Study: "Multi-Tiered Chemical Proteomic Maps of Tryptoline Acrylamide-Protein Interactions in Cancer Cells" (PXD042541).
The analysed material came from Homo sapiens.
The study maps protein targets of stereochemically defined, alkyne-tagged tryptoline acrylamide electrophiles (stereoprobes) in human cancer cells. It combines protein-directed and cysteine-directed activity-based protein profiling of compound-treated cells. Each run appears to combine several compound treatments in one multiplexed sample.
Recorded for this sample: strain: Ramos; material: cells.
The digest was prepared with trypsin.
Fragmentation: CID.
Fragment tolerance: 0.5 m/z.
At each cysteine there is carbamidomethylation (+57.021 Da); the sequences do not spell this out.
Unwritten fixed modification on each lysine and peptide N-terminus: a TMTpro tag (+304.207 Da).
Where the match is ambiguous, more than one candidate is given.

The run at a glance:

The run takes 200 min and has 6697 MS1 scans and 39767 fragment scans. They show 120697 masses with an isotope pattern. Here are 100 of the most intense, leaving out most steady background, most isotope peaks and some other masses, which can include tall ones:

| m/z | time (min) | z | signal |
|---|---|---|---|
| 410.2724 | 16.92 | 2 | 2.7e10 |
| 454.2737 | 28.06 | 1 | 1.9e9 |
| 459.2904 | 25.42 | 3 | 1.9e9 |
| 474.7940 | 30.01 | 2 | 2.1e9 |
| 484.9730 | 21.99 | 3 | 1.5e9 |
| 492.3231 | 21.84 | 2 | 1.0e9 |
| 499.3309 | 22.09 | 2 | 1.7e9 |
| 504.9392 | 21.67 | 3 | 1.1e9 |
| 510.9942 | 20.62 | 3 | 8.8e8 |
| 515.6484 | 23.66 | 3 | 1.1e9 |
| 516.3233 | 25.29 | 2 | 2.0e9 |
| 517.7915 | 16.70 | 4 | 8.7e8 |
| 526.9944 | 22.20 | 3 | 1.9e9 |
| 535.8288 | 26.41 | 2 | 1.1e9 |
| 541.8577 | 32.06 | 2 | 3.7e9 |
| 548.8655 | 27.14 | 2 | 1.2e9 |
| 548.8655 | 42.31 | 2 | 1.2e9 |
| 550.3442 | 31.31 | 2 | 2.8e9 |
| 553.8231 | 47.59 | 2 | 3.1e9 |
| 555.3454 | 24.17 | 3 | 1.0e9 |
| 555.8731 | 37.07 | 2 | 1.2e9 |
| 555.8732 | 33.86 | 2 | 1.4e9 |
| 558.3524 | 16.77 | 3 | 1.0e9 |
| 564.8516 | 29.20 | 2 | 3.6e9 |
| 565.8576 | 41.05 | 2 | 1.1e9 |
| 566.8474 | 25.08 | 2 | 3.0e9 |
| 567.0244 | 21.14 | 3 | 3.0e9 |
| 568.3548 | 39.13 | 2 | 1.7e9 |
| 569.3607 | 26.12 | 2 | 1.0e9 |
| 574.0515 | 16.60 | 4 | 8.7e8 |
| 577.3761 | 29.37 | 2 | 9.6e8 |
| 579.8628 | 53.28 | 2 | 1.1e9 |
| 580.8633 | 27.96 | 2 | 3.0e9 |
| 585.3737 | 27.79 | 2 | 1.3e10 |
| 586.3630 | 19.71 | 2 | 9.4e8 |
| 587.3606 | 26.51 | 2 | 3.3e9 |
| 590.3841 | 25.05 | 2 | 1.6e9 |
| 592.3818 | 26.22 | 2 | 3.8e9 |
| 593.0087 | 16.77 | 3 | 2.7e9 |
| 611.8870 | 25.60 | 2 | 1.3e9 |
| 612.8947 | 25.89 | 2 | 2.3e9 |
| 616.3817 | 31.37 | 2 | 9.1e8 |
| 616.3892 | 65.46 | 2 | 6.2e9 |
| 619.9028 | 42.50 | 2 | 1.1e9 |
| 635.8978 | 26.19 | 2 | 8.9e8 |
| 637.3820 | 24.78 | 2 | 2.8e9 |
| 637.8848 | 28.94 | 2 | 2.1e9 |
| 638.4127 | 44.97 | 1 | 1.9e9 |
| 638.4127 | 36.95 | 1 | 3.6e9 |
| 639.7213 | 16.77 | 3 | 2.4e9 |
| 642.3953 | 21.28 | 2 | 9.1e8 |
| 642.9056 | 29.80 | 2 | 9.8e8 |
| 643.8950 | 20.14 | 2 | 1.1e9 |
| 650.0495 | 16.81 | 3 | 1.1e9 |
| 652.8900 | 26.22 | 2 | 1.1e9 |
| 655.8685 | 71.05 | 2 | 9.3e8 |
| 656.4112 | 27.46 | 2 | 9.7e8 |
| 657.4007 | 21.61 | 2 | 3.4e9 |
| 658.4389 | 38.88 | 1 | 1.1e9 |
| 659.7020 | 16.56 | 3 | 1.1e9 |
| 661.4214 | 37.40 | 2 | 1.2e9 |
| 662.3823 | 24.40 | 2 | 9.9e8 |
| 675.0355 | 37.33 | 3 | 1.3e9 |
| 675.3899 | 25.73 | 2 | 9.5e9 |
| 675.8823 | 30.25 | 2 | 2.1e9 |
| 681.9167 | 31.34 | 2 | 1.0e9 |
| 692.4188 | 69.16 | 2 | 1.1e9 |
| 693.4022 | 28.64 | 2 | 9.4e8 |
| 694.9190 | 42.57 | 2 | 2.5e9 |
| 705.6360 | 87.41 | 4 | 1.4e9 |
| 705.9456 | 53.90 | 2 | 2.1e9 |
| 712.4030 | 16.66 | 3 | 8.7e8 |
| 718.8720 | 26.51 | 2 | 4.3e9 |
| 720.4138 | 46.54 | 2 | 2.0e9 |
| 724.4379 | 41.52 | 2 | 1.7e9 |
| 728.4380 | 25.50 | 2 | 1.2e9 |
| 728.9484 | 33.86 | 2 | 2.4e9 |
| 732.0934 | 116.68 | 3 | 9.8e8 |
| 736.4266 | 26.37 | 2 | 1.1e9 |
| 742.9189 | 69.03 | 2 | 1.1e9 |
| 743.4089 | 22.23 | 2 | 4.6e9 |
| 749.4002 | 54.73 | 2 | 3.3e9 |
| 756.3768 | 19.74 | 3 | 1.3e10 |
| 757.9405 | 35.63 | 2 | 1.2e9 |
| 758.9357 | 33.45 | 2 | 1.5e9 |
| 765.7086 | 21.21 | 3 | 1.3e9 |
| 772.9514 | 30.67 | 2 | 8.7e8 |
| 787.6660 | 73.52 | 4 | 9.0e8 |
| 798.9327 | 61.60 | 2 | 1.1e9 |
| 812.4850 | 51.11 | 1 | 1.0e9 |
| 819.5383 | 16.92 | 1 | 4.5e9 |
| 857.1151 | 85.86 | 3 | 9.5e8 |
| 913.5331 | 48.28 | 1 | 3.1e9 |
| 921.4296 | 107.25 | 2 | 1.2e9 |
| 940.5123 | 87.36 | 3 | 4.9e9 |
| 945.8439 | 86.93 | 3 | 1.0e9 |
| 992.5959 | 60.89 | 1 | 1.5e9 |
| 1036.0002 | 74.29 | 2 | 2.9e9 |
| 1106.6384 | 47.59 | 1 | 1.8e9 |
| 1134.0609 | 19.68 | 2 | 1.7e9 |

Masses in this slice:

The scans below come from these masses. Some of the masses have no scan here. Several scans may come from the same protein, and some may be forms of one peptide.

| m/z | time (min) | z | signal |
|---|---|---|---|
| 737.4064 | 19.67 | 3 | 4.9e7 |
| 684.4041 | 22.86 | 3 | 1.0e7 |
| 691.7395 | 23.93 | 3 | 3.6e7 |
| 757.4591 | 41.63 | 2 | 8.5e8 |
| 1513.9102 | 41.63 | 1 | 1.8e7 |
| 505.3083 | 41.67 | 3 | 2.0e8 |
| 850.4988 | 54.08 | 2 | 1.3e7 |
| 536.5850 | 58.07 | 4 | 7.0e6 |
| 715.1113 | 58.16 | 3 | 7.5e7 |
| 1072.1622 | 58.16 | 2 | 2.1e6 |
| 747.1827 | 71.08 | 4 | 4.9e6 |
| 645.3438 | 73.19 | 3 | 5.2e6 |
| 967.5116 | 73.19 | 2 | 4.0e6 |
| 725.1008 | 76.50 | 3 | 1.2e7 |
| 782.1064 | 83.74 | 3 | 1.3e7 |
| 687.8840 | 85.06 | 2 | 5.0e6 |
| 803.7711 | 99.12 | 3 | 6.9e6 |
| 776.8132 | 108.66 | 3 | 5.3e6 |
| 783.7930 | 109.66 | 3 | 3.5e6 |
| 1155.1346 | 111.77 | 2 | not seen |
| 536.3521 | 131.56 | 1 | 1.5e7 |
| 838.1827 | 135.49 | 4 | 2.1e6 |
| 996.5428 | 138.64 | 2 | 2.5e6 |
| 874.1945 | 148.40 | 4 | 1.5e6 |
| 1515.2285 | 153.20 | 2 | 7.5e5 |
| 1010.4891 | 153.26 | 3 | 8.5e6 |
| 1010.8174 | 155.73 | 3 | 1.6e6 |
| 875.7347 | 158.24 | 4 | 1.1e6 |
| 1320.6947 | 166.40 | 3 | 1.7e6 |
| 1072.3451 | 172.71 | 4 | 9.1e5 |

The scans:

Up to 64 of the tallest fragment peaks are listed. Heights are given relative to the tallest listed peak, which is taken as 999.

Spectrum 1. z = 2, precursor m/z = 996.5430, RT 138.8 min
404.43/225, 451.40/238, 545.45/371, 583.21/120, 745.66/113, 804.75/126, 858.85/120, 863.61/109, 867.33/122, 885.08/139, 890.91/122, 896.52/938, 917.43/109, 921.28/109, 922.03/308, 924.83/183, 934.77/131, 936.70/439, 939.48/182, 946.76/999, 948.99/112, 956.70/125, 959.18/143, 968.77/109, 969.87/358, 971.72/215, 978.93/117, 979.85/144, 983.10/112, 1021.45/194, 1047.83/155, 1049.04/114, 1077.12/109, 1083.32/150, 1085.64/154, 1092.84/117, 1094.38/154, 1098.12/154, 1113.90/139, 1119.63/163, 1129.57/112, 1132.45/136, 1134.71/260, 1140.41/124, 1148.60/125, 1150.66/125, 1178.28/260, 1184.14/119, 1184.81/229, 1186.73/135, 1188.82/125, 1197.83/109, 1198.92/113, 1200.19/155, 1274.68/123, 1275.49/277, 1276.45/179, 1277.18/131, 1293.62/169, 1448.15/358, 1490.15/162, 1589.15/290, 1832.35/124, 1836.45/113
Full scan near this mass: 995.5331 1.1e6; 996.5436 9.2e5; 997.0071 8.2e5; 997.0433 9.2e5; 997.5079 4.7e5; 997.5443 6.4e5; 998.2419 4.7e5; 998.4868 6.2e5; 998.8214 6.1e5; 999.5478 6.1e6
Peaks accounted for: 545.45 y5 | 1021.45 y9 | 1134.71 y10 +L | 1589.15 y14 | 404.43 b1 +V | 745.66 b4 +VNQ | 858.85 b5 +L | 971.72 b6 +L | 1448.15 b10 | 1184.81 b8-NH3
Call: VVNQLLTEMDGLEAR (confidence 0.90)
Source protein: Nuclear valosin-containing protein-like (NVL, O15381)

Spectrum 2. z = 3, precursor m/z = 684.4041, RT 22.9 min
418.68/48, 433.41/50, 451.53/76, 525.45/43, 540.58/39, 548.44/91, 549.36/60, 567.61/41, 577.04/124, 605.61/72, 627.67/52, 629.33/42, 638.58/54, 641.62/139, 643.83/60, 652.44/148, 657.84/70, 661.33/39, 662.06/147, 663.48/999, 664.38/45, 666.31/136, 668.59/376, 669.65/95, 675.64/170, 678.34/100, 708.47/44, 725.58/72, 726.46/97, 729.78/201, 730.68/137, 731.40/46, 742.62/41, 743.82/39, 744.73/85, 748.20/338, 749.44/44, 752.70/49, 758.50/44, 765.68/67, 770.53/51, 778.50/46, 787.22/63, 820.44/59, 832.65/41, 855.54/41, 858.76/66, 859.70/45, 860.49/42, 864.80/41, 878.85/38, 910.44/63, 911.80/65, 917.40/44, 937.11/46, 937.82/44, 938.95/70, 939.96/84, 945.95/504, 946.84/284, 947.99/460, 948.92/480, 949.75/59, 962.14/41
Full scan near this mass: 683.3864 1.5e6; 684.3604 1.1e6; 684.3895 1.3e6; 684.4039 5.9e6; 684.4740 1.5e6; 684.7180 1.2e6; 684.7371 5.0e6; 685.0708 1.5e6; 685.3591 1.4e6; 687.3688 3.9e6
Peaks accounted for: 770.53 y4 | 577.04 b5++ | 641.62 b6++ +E | 652.44 y3-NH3
Call: GTKQEETFAK (confidence 0.90)
Source protein: DNA repair protein complementing XP-C cells (XPC, Q01831)

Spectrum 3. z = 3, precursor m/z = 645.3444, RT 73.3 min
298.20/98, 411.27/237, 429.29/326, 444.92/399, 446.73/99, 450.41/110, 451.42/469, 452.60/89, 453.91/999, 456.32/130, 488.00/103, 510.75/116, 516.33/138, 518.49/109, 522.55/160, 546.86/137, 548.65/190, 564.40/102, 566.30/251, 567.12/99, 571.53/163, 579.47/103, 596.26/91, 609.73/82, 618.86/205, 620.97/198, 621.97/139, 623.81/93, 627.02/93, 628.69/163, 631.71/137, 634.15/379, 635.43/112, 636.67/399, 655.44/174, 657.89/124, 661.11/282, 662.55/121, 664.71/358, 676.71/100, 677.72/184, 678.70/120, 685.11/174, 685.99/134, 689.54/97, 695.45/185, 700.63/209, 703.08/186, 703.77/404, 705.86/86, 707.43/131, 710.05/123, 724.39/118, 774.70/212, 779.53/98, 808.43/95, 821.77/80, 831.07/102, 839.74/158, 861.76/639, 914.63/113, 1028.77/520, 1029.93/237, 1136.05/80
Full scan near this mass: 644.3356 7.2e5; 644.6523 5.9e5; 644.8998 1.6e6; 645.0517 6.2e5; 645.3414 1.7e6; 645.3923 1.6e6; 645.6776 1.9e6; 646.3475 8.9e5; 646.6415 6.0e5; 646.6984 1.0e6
Peaks accounted for: 451.42 y1 +K | 566.30 y2 +D | 695.45 y3 +E | 453.91 y5++ +PN | 510.75 y6++ +N | 636.67 b3 +ALF | 914.63 b5 +DY | 1028.77 b6 +N | 685.11 b9++ +PNE | 452.60 y1 isotope | 567.12 y2 isotope | 1029.93 b6 isotope
Call: ALFDYNPNEDK (confidence 0.99)
Source protein: MAGUK p55 subfamily member 7 (MPP7, Q5T2T1)

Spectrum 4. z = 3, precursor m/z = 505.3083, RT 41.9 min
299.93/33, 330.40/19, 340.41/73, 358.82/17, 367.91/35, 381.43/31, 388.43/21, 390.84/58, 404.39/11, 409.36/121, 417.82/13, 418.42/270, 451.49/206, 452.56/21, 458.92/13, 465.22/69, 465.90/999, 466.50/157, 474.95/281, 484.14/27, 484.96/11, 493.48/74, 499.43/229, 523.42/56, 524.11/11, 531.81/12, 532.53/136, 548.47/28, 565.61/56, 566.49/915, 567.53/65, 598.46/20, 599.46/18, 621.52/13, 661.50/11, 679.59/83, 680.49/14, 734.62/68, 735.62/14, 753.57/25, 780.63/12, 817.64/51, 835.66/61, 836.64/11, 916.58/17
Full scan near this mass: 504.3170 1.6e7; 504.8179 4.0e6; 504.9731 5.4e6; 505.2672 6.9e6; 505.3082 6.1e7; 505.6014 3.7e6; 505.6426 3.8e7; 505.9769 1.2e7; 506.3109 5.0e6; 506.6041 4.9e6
Peaks accounted for: 451.49 y1 +K | 566.49 y2 +D | 679.59 y3 +I | 340.41 y3++ | 780.63 y4 +T | 390.84 y4++ | 621.52 b4 | 734.62 b5 +L | 367.91 b5++ | 835.66 b6 +T | 418.42 b6++ | 474.95 b7++ +I | 532.53 b8++ +D | 548.47 y2-H2O | 817.64 b6-H2O | 409.36 b6-H2O++ | 465.90 b7-H2O++ | 523.42 b8-H2O++ | 499.43 p-H2O+++ | 452.56 y1 isotope | 567.53 y2 isotope | 680.49 y3 isotope | 735.62 b5 isotope | 836.64 b6 isotope
Call: AASSLTIDK (confidence 0.99)
Source protein: POU domain class 2-associating factor 1 (POU2AF1, Q16633)

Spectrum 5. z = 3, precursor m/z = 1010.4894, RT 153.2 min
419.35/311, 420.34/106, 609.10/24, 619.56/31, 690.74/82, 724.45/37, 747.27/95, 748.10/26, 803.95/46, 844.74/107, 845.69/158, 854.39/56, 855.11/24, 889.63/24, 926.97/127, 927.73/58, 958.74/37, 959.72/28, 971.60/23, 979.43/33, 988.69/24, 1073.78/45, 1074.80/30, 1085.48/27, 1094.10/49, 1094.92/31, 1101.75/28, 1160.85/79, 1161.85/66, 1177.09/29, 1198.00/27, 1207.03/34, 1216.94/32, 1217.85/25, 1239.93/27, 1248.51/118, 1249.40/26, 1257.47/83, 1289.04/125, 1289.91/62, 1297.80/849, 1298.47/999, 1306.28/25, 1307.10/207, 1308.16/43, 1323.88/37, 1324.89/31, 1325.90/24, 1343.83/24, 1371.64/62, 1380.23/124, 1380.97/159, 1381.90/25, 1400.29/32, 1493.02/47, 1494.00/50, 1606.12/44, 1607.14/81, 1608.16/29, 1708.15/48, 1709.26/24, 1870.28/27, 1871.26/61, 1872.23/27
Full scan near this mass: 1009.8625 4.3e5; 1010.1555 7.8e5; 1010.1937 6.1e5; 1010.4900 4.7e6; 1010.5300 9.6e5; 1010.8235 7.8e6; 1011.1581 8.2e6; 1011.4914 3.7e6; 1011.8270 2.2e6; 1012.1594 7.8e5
Peaks accounted for: 419.35 y3 +FPR | 619.56 y5 +TV | 844.74 y7 +PQ | 958.74 y8 +N | 1073.78 y9 +D | 1160.85 y10 +S | 1323.88 y11 +Y | 1101.75 b7 | 690.74 b9++ +DY | 1493.02 b10 +L | 1606.12 b11 +L | 1306.28 b20++ | 747.27 b10++ or y6 | 420.34 y3 isotope | 959.72 y8 isotope | 1074.80 y9 isotope | 1161.85 y10 isotope | 1324.89 y11 isotope | 1494.00 b10 isotope
Call: SFDENGFDYLLTYSDNPQTVFPR (confidence 0.90)
Source protein: StAR-related lipid transfer protein 7, mitochondrial (STARD7, Q9NQZ5)

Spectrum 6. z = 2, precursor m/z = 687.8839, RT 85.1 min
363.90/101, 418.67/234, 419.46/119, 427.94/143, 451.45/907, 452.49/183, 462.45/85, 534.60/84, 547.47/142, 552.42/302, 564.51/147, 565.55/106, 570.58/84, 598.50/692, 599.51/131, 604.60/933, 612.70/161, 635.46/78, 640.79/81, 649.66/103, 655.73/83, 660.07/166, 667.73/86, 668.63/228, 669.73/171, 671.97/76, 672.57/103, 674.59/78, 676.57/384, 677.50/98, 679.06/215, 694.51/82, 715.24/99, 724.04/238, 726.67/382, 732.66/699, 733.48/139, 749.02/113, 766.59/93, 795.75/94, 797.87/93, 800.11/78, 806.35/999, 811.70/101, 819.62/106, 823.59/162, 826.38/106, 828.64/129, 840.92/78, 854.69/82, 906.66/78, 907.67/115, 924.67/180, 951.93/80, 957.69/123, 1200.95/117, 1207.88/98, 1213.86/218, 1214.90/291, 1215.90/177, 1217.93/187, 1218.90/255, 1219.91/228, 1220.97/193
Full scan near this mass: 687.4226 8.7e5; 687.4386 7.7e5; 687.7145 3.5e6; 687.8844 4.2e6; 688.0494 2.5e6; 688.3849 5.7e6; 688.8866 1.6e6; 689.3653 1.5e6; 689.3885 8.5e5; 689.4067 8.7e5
Peaks accounted for: 451.45 y3 +YLR | 552.42 y4 +T | 828.64 y6 +FE | 957.69 y7 +E | 547.47 b2 +LE | 694.51 b3 +F | 823.59 b4 +E | 924.67 b5 +T | 676.57 b3-H2O | 906.66 b5-H2O | 679.06 p-H2O++ | 452.49 y3 isotope | 677.50 b3-H2O isotope
Call: LEFETYLR (confidence 0.95)
Source protein: DNA repair protein complementing XP-C cells (XPC, Q01831)

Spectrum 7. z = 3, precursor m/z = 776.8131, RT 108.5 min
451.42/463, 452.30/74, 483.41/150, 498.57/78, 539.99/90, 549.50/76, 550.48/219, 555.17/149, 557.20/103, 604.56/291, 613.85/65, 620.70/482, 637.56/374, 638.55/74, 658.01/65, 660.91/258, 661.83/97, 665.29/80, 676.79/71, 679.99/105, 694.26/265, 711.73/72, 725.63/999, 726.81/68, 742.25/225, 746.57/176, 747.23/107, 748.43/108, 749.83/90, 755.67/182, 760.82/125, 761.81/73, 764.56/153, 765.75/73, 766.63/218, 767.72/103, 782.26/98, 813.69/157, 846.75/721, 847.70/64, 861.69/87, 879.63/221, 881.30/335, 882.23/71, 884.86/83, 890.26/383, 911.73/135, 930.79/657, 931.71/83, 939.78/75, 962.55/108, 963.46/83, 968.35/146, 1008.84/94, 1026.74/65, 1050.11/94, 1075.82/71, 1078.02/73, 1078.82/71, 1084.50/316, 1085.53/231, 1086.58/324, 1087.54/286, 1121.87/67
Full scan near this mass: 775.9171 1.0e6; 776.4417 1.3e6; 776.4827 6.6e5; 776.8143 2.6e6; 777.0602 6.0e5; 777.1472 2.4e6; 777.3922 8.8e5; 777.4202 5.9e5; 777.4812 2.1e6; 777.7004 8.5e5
Peaks accounted for: 451.42 y1 +K | 550.48 y2 +V | 637.56 y3 +S | 766.63 y4 +E | 879.63 y5 +L | 1121.87 y7 +LE | 747.23 y10++ +ELE | 483.41 b3++ +VKE | 1078.82 b4 +L | 539.99 b4++ | 604.56 b5++ +E | 660.91 b6++ +L | 725.63 b7++ +E | 782.26 b8++ +L | 846.75 b9++ +E | 890.26 b10++ +S | 939.78 b11++ +V | 881.30 b10-H2O++ | 930.79 b11-H2O++ | 452.30 y1 isotope | 638.55 y3 isotope | 767.72 y4 isotope
Call: VKELELELESVK (confidence 0.99)
Source protein: Centriole and centriolar satellite protein OFD1 (OFD1, O75665)

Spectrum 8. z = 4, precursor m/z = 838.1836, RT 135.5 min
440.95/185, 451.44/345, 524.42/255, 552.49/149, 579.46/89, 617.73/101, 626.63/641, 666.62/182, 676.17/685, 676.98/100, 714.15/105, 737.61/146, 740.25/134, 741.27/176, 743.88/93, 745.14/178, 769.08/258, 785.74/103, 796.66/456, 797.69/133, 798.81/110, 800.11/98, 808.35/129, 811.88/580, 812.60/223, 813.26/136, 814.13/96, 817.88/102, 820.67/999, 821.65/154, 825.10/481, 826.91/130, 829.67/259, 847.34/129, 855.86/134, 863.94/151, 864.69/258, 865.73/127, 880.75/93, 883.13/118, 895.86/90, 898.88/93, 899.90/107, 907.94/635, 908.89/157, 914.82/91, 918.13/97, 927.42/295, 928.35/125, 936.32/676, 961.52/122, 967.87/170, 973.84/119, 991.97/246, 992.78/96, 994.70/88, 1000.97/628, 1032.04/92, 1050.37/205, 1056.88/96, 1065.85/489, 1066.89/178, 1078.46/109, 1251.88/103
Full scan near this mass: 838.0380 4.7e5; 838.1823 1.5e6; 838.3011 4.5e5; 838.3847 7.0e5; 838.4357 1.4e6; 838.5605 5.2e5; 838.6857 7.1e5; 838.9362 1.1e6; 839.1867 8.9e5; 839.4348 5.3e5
Peaks accounted for: 451.44 y1 +K | 552.49 y2 +T | 666.62 y3 +N | 737.61 y4 +A | 820.67 y12++ | 907.94 y14++ +SS | 936.32 y15++ +G | 1000.97 y16++ +E | 1050.37 y17++ +V | 796.66 b4 | 994.70 b6 +PT | 1065.85 b7 +A | 1251.88 b8 +W | 626.63 b8++ | 676.17 b9++ +V | 812.60 b12++ +EGS | 797.69 b4 isotope | 1066.89 b7 isotope
Call: ITNYPTAWVEGSSPDSDLEFVANTK (confidence 0.99)
Source protein: Centriole and centriolar satellite protein OFD1 (OFD1, O75665)

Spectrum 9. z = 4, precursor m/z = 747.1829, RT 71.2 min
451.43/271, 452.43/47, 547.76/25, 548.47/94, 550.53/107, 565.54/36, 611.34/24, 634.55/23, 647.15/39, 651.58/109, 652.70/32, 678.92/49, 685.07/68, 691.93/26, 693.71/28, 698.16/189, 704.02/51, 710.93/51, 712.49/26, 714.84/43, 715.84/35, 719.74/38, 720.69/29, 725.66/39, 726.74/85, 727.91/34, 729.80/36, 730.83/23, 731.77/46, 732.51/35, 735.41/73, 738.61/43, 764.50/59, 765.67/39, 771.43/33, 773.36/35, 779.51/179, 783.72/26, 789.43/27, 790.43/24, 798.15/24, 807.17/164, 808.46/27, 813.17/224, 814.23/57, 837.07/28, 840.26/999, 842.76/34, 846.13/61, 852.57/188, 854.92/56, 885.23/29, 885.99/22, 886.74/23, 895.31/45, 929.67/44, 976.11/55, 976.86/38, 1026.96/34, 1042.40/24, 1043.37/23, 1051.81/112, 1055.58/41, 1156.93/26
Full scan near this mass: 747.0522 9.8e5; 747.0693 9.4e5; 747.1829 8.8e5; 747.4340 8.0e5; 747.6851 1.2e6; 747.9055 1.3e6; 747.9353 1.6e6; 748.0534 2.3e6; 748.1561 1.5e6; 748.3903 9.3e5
Peaks accounted for: 451.43 y1 +K | 550.53 y2 +V | 651.58 y3 +T | 764.50 y4 +L | 452.43 y1 isotope | 652.70 y3 isotope
Call: KNAALDAQSAEDQTGLLTVK (confidence 0.99)
Source protein: Zinc finger protein with KRAB and SCAN domains 4 (ZKSCAN4, Q969J2)

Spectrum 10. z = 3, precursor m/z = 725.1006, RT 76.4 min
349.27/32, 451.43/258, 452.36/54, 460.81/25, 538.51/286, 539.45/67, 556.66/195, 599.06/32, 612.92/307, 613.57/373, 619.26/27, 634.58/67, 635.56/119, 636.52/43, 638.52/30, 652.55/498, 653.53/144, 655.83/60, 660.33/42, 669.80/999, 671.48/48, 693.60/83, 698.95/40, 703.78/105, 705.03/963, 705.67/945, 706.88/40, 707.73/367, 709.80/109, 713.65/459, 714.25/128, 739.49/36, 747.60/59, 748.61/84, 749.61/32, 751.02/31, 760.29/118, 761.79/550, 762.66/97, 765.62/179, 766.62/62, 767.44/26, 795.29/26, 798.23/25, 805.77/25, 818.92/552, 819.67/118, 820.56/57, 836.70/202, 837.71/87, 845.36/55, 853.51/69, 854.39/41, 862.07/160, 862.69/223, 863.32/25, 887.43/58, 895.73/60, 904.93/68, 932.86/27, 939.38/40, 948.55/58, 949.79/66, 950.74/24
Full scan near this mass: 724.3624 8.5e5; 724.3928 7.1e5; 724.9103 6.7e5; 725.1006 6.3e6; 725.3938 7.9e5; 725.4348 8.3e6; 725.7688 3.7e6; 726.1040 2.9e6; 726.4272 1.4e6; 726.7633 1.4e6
Peaks accounted for: 451.43 y1 +K | 538.51 y2 +S | 652.55 y3 +N | 765.62 y4 +I | 836.70 y5 +A | 949.79 y6 +I | 556.66 b7++ | 612.92 b8++ +L | 669.80 b9++ +I | 705.03 b10++ +A | 761.79 b11++ +I | 818.92 b12++ +N | 862.07 b13++ +S | 635.56 y3-NH3 | 747.60 y4-H2O | 748.61 y4-NH3 | 452.36 y1 isotope | 539.45 y2 isotope | 636.52 y3-NH3 isotope | 653.53 y3 isotope | 749.61 y4-NH3 isotope | 766.62 y4 isotope | 837.71 y5 isotope | 950.74 y6 isotope
Call: AVHLQEELIAINSK (confidence 0.99)
Source protein: Centriole and centriolar satellite protein OFD1 (OFD1, O75665)

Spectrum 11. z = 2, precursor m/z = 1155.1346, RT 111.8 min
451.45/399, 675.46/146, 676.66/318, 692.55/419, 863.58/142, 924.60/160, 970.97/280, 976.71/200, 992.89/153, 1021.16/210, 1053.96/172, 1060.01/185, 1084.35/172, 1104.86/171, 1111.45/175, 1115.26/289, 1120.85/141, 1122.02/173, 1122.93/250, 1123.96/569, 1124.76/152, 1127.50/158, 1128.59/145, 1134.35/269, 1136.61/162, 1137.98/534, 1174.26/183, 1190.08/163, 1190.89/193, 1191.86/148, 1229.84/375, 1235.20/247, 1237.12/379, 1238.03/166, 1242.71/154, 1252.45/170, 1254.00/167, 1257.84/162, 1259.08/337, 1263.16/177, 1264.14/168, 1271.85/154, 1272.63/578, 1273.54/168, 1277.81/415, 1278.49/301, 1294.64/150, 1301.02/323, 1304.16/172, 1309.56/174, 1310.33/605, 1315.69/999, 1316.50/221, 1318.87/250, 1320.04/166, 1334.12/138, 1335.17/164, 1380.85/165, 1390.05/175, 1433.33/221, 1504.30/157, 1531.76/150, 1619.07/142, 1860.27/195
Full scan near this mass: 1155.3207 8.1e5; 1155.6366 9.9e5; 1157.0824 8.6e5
Peaks accounted for: -
Call: not identified

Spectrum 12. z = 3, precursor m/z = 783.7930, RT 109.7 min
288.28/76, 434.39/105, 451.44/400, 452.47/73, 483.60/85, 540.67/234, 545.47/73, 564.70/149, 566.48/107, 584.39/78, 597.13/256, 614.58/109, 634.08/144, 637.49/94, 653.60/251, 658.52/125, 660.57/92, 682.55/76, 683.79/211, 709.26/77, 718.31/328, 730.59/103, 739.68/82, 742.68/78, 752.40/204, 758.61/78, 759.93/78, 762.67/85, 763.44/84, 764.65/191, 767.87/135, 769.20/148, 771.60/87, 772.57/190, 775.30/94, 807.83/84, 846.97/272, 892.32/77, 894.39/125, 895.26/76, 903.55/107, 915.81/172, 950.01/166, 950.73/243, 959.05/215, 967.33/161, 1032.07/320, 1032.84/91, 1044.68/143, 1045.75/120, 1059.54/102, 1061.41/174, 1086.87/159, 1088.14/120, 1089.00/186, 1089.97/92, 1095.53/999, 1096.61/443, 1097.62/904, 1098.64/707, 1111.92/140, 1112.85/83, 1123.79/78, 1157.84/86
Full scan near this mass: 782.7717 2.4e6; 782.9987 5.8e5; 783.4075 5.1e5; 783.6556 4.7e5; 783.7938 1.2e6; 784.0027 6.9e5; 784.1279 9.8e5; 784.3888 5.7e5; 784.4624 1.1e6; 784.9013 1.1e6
Peaks accounted for: 288.28 y2 +LR | 545.47 y4 +QE | 658.52 y5 +L | 1044.68 y8 +EQE | 742.68 y12++ | 434.39 b1 +E | 483.60 b3++ +KV | 540.67 b4++ +N | 597.13 b5++ +L | 653.60 b6++ +L | 718.31 b7++ +E | 846.97 b9++ +QE | 967.33 b11++ +LQ | 1032.07 b12++ +E | 1088.14 b13++ +L | 1045.75 y8 isotope
Call: EKVNLLEQELQELR (confidence 0.99)
Source protein: Leucine zipper putative tumor suppressor 1 (LZTS1, Q9Y250)

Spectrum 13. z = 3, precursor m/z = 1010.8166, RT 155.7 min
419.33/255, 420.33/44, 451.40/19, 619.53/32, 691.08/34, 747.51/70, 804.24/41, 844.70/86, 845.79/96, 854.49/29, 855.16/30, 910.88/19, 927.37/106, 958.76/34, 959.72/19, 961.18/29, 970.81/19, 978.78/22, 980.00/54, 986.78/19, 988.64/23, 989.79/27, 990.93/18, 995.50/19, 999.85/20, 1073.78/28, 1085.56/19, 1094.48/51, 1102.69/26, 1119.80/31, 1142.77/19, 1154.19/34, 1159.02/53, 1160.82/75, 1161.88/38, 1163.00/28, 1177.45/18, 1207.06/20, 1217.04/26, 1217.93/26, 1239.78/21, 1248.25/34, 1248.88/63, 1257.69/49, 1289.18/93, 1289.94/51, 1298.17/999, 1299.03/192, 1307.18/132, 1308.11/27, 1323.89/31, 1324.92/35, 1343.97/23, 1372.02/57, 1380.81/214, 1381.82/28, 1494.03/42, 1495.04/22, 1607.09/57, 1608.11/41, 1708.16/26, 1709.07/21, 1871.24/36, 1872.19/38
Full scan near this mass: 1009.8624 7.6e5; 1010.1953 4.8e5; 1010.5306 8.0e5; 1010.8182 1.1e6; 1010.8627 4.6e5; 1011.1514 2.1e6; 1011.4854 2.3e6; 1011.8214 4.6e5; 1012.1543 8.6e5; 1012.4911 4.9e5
Against scan 5, the neutral mass is about 0.98 Da heavier. Shared peaks include that scan's y3, y5, y7, y8, y9, y10 and y11.
Peaks accounted for: 419.33 y3 +FPR | 619.53 y5 +TV | 844.70 y7 +PQ | 958.76 y8 +N | 1073.78 y9 +D | 1160.82 y10 +S | 1323.89 y11 +Y | 1102.69 b7 | 1217.93 b8 +D | 1380.81 b9 +Y | 1494.03 b10 +L | 1607.09 b11 +L | 804.24 b11++ | 1708.16 b12 +T | 1871.24 b13 +Y | 1094.48 b16++ +SDN | 845.79 b12-H2O++ | 927.37 b13-H2O++ | 1248.25 b19-H2O++ | 420.33 y3 isotope | 959.72 y8 isotope | 1161.88 y10 isotope | 1381.82 b9 isotope | 1495.04 b10 isotope | 1608.11 b11 isotope | 1709.07 b12 isotope | 1872.19 b13 isotope
Call: SFDEN[+0.9840]GFDYLLTYSDNPQTVFPR (confidence 0.85)
Source protein: StAR-related lipid transfer protein 7, mitochondrial (STARD7, Q9NQZ5)

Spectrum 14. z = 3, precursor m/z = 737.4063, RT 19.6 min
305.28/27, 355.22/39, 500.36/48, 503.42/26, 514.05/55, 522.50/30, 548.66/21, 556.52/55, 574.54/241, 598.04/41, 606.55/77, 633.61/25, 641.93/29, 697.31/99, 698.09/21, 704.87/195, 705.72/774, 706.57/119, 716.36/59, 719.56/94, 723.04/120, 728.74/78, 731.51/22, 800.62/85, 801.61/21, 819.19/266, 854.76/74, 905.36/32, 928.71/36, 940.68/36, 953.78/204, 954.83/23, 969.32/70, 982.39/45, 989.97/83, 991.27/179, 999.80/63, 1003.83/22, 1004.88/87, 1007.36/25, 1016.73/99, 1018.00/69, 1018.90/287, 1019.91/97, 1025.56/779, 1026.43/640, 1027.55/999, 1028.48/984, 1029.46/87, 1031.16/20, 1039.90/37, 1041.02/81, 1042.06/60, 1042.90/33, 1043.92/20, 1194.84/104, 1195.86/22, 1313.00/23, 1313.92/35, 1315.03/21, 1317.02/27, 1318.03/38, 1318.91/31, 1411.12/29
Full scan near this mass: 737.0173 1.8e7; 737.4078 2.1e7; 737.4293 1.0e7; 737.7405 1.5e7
Peaks accounted for: 719.56 y6 | 522.50 y9++ +PAR | 606.55 y11++ +PA | 641.93 y12++ +A | 705.72 y13++ +Q | 819.19 y15++ +PE | 854.76 y16++ +A | 905.36 y17++ +T | 503.42 b2 +PT | 574.54 b3 +A | 800.62 b5 +PE | 999.80 b7 +QA | 940.68 b15++ | 969.32 b16++ +G | 1018.90 b17++ +V | 1194.84 y11-NH3 | 556.52 b3-H2O | 801.61 b5 isotope | 1195.86 y11-NH3 isotope
Call: PTAPEQAPAPARPYQGVR (confidence 0.99)
Source protein: POU domain class 2-associating factor 1 (POU2AF1, Q16633)

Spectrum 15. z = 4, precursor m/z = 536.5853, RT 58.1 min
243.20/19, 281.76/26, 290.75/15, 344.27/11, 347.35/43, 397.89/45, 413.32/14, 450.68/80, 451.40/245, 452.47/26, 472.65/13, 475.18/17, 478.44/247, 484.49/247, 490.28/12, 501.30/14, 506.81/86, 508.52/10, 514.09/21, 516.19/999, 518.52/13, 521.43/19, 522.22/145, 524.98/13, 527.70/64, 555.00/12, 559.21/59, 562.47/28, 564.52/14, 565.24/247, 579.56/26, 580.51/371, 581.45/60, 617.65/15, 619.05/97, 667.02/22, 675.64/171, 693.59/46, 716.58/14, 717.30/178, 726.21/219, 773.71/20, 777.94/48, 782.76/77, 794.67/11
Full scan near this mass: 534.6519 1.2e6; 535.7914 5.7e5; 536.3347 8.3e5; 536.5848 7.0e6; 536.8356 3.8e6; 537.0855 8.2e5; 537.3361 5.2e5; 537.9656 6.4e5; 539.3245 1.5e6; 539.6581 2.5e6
Peaks accounted for: 451.40 y1 +K | 580.51 y2 +E | 693.59 y3 +L | 347.35 y3++ | 397.89 y4++ +T | 619.05 b5++ | 726.21 b7++ +LT | 782.76 b8++ +L | 562.47 y2-H2O | 717.30 b7-H2O++ | 773.71 b8-H2O++ | 675.64 b6++ or y3-H2O | 452.47 y1 isotope | 581.45 y2 isotope
Call: KIEEQLTLEK (confidence 0.99)
Source protein: Leukocyte elastase inhibitor (SERPINB1, P30740)

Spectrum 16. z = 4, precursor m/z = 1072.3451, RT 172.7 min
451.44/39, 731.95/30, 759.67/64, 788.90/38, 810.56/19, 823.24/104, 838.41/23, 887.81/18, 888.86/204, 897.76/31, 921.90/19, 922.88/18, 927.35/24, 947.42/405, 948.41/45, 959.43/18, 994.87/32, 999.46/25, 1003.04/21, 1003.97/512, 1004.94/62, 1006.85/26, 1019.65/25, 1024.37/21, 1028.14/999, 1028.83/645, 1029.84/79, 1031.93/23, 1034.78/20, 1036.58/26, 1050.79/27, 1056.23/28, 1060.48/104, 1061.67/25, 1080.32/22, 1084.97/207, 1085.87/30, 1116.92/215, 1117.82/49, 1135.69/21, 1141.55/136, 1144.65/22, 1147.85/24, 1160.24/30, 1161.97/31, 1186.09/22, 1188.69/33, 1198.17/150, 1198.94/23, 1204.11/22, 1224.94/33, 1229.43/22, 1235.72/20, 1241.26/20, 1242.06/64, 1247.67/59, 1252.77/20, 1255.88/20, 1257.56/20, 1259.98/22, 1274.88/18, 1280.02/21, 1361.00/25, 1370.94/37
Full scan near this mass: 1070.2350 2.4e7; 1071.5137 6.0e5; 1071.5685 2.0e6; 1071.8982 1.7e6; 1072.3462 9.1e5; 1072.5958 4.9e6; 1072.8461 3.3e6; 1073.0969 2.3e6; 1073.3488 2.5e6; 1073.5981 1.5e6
Peaks accounted for: 451.44 y1 +K | 1242.06 y6 | 1370.94 y7 +E | 1028.14 y13++ | 1084.97 y14++ +L | 1141.55 y15++ +L | 1198.17 y16++ +I | 759.67 b4 | 1019.65 b6 +PY | 1147.85 b7 +Q | 947.42 b14++ | 1003.97 b15++ +I | 1060.48 b16++ +L | 1116.92 b17++ +L | 1224.94 y6-NH3 | 823.24 b12-H2O++
Call: VLELPYQGEELSMVILLPDDIEDESTGLKK (confidence 0.90)
Source protein: Leukocyte elastase inhibitor (SERPINB1, P30740)

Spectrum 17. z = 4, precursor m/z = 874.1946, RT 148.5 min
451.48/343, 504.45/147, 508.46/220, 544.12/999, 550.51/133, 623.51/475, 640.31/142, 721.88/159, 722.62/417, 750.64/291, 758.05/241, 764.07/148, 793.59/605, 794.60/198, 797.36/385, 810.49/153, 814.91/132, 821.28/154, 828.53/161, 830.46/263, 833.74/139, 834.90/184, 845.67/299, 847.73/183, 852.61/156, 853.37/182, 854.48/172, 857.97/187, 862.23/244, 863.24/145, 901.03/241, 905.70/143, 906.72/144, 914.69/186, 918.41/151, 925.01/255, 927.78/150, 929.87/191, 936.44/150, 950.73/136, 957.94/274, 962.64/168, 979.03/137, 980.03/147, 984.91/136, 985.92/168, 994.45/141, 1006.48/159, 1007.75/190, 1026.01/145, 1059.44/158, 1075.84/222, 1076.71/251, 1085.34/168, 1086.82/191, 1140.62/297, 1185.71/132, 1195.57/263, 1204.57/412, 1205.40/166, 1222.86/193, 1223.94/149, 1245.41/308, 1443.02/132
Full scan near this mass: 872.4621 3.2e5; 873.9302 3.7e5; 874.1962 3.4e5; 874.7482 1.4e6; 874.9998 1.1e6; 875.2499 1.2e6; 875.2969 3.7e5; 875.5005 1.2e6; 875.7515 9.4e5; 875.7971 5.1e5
Peaks accounted for: 451.48 y1 +K | 508.46 y2 +G | 623.51 y3 +D | 722.62 y4 +V | 793.59 y5 +A | 1086.82 y8 +PPV | 544.12 y8++ | 905.70 b5 | 962.64 b6 +G | 1075.84 b7 +L | 1222.86 b8 +F | 929.87 b13++ | 994.45 b14++ +E | 794.60 y5 isotope | 1223.94 b8 isotope
Call: EENDLGLFGYWQTEEYQPPVAVDGK picked at isotope +1 (confidence 0.80); alternatively EENDLGLFGYWQ[+0.9840]TEEYQPPVAVDGK (confidence 0.10)
Source protein: DNA repair protein complementing XP-C cells (XPC, Q01831)

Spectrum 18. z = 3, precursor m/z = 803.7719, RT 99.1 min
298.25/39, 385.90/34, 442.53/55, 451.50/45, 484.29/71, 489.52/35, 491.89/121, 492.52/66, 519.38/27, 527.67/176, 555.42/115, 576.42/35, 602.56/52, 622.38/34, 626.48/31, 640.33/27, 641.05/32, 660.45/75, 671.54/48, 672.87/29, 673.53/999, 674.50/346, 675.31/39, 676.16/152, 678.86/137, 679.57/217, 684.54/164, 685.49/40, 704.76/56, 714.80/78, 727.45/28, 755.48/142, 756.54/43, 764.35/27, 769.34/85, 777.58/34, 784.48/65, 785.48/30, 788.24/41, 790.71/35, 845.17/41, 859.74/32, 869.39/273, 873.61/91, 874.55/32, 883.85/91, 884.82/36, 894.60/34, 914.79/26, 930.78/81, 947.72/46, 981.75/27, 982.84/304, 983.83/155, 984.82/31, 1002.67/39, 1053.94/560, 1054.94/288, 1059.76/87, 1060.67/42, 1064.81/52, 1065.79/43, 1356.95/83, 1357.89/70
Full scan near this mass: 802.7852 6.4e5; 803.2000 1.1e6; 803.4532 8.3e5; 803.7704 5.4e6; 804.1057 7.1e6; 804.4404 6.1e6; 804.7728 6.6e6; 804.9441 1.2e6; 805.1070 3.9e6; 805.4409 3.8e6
Peaks accounted for: 519.38 y4 | 576.42 y5 +G | 673.53 y6 +P | 873.61 y8 +AE | 1002.67 y9 +E | 1059.76 y10 +G | 1356.95 y13 +PEA | 678.86 y13++ | 489.52 b2 +AL | 602.56 b3 +L | 883.85 b6 +APL | 982.84 b7 +V | 527.67 b8++ +A | 676.16 b11++ +PEA | 704.76 b12++ +G | 769.34 b13++ +E | 784.48 y7-H2O | 869.39 b15++ or y17++ | 1053.94 b8 or b19++ | 674.50 y6 isotope | 785.48 y7-H2O isotope | 874.55 y8 isotope | 884.82 b6 isotope | 983.83 b7 isotope | 1060.67 y10 isotope | 1357.89 y13 isotope
Call: ALLAPLVAPEAGEAEPGSQER (confidence 0.99)
Source protein: Kinesin light chain 2 (KLC2, Q9H0B6)

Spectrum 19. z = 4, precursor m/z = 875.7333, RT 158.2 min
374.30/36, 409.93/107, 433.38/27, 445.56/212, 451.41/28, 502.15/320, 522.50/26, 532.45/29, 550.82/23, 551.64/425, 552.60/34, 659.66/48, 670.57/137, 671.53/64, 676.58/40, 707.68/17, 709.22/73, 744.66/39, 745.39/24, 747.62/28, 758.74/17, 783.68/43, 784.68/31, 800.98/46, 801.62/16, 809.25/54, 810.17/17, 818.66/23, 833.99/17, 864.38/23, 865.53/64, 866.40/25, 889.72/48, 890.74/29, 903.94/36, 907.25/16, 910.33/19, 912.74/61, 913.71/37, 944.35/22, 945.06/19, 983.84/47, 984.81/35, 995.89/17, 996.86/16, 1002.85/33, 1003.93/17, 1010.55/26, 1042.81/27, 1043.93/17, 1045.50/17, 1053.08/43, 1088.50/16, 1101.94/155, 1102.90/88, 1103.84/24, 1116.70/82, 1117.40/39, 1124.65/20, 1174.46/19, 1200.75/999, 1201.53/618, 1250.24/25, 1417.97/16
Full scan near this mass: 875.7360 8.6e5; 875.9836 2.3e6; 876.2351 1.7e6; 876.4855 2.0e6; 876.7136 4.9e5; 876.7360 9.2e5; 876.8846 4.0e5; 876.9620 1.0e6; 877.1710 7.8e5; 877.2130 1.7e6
Peaks accounted for: 670.57 y6 | 783.68 y7 +L | 912.74 y8 +E | 983.84 y9 +A | 433.38 b1 +Q | 532.45 b2 +V | 676.58 b4 +SG | 747.62 b5 +A | 818.66 b6 +A | 409.93 b6++ | 445.56 b7++ +A | 1002.85 b8 +L | 502.15 b8++ | 1101.94 b9 +V | 551.64 b9++ | 671.53 y6 isotope | 913.71 y8 isotope | 1003.93 b8 isotope | 1102.90 b9 isotope
Call: QVSGAAALVPAPSGPDSGQPLAAAVAELPVLDAR (confidence 0.90)
Source protein: Peroxiredoxin-like 2C (PRXL2C, Q7RTV5)

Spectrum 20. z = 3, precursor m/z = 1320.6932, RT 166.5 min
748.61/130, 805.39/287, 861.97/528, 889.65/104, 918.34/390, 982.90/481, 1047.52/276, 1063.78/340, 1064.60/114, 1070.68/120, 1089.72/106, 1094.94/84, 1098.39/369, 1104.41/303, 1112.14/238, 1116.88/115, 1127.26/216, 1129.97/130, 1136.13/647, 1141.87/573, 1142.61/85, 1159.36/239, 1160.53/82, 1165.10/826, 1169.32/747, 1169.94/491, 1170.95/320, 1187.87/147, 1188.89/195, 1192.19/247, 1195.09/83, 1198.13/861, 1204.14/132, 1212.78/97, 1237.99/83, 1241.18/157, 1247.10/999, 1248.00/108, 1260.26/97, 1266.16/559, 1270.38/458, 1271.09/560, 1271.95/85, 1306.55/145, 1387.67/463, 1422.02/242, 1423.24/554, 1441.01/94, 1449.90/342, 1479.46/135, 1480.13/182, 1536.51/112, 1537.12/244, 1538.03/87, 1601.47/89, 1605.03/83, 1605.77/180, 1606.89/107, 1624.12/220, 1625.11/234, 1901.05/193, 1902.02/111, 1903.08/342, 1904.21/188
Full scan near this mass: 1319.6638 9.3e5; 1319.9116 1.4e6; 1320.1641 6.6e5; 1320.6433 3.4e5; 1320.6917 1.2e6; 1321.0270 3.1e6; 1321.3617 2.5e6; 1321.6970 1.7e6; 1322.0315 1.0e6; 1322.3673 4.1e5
Peaks accounted for: 889.65 y8 | 748.61 b9++ | 805.39 b10++ +L | 918.34 b12++ +LL | 982.90 b13++ +E | 1047.52 b14++ +E | 1169.32 b16++ +ED | 1212.78 b17++ +S | 1270.38 b18++ +D | 1387.67 b20++ +AY | 1423.24 b21++ +A | 1479.46 b22++ +L | 1141.87 b26+++ | 1247.10 b29+++ +SVE | 1063.78 y19++ or b8 | 1536.51 b23++ or y14 | 1605.03 b24++ or y26-H2O++
Call: AASSLTIDKLLLEEEDSDAYALNHTLSVEGF (confidence 0.99)
Source protein: POU domain class 2-associating factor 1 (POU2AF1, Q16633)

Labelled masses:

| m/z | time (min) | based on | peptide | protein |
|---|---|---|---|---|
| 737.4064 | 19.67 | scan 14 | PTAPEQAPAPARPYQGVR | POU2AF1 |
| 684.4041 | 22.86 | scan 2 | GTKQEETFAK | XPC |
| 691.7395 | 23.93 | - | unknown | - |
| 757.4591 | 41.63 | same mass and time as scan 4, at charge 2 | AASSLTIDK | POU2AF1 |
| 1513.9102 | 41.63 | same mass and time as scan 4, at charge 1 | AASSLTIDK | POU2AF1 |
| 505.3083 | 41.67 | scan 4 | AASSLTIDK | POU2AF1 |
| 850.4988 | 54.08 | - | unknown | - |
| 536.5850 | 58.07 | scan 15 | KIEEQLTLEK | SERPINB1 |
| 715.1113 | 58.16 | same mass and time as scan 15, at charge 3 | KIEEQLTLEK | SERPINB1 |
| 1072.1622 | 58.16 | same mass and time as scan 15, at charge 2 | KIEEQLTLEK | SERPINB1 |
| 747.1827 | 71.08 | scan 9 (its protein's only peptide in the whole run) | KNAALDAQSAEDQTGLLTVK | ZKSCAN4 (rests on one peptide) |
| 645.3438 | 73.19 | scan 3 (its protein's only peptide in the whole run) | ALFDYNPNEDK | MPP7 (rests on one peptide) |
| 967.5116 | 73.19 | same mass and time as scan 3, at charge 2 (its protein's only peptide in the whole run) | ALFDYNPNEDK | MPP7 (rests on one peptide) |
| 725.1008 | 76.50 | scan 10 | AVHLQEELIAINSK | OFD1 |
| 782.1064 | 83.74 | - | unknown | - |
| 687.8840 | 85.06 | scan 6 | LEFETYLR | XPC |
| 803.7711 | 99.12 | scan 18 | ALLAPLVAPEAGEAEPGSQER | KLC2 |
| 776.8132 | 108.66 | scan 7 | VKELELELESVK | OFD1 |
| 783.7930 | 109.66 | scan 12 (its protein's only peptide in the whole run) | EKVNLLEQELQELR | LZTS1 (rests on one peptide) |
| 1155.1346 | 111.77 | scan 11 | unknown | - |
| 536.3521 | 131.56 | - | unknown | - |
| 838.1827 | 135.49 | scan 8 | ITNYPTAWVEGSSPDSDLEFVANTK | OFD1 |
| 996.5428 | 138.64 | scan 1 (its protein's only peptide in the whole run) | VVNQLLTEMDGLEAR | NVL (rests on one peptide) |
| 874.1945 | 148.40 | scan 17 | EENDLGLFGYWQTEEYQPPVAVDGK picked at isotope +1 (uncertain) | XPC |
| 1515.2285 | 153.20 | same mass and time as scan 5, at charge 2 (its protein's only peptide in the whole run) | SFDENGFDYLLTYSDNPQTVFPR | STARD7 (rests on one peptide) |
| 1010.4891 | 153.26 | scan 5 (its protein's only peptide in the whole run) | SFDENGFDYLLTYSDNPQTVFPR | STARD7 (rests on one peptide) |
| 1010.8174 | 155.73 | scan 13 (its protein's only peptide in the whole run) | SFDEN[+0.9840]GFDYLLTYSDNPQTVFPR | STARD7 (rests on one peptide) |
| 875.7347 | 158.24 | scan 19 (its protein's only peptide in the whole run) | QVSGAAALVPAPSGPDSGQPLAAAVAELPVLDAR | PRXL2C (rests on one peptide) |
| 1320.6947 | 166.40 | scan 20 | AASSLTIDKLLLEEEDSDAYALNHTLSVEGF | POU2AF1 |
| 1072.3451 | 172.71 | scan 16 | VLELPYQGEELSMVILLPDDIEDESTGLKK | SERPINB1 |

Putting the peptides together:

- Scans 2, 6 and 17: 3 peptides of DNA repair protein complementing XP-C cells (XPC, Q01831). These scans cover residues 184-191, 365-374 and 726-750 of its 940 residues.
- Scans 4, 14 and 20: 3 peptides of POU domain class 2-associating factor 1 (POU2AF1, Q16633). These scans cover residues 6-23 and 226-256 of its 256 residues.
- Scans 7, 8 and 10: 3 peptides of Centriole and centriolar satellite protein OFD1 (OFD1, O75665). These scans cover residues 379-392, 403-414 and 608-632 of its 1012 residues.
- Scans 15 and 16: 2 peptides of Leukocyte elastase inhibitor (SERPINB1, P30740). These scans cover residues 216-254 of its 379 residues.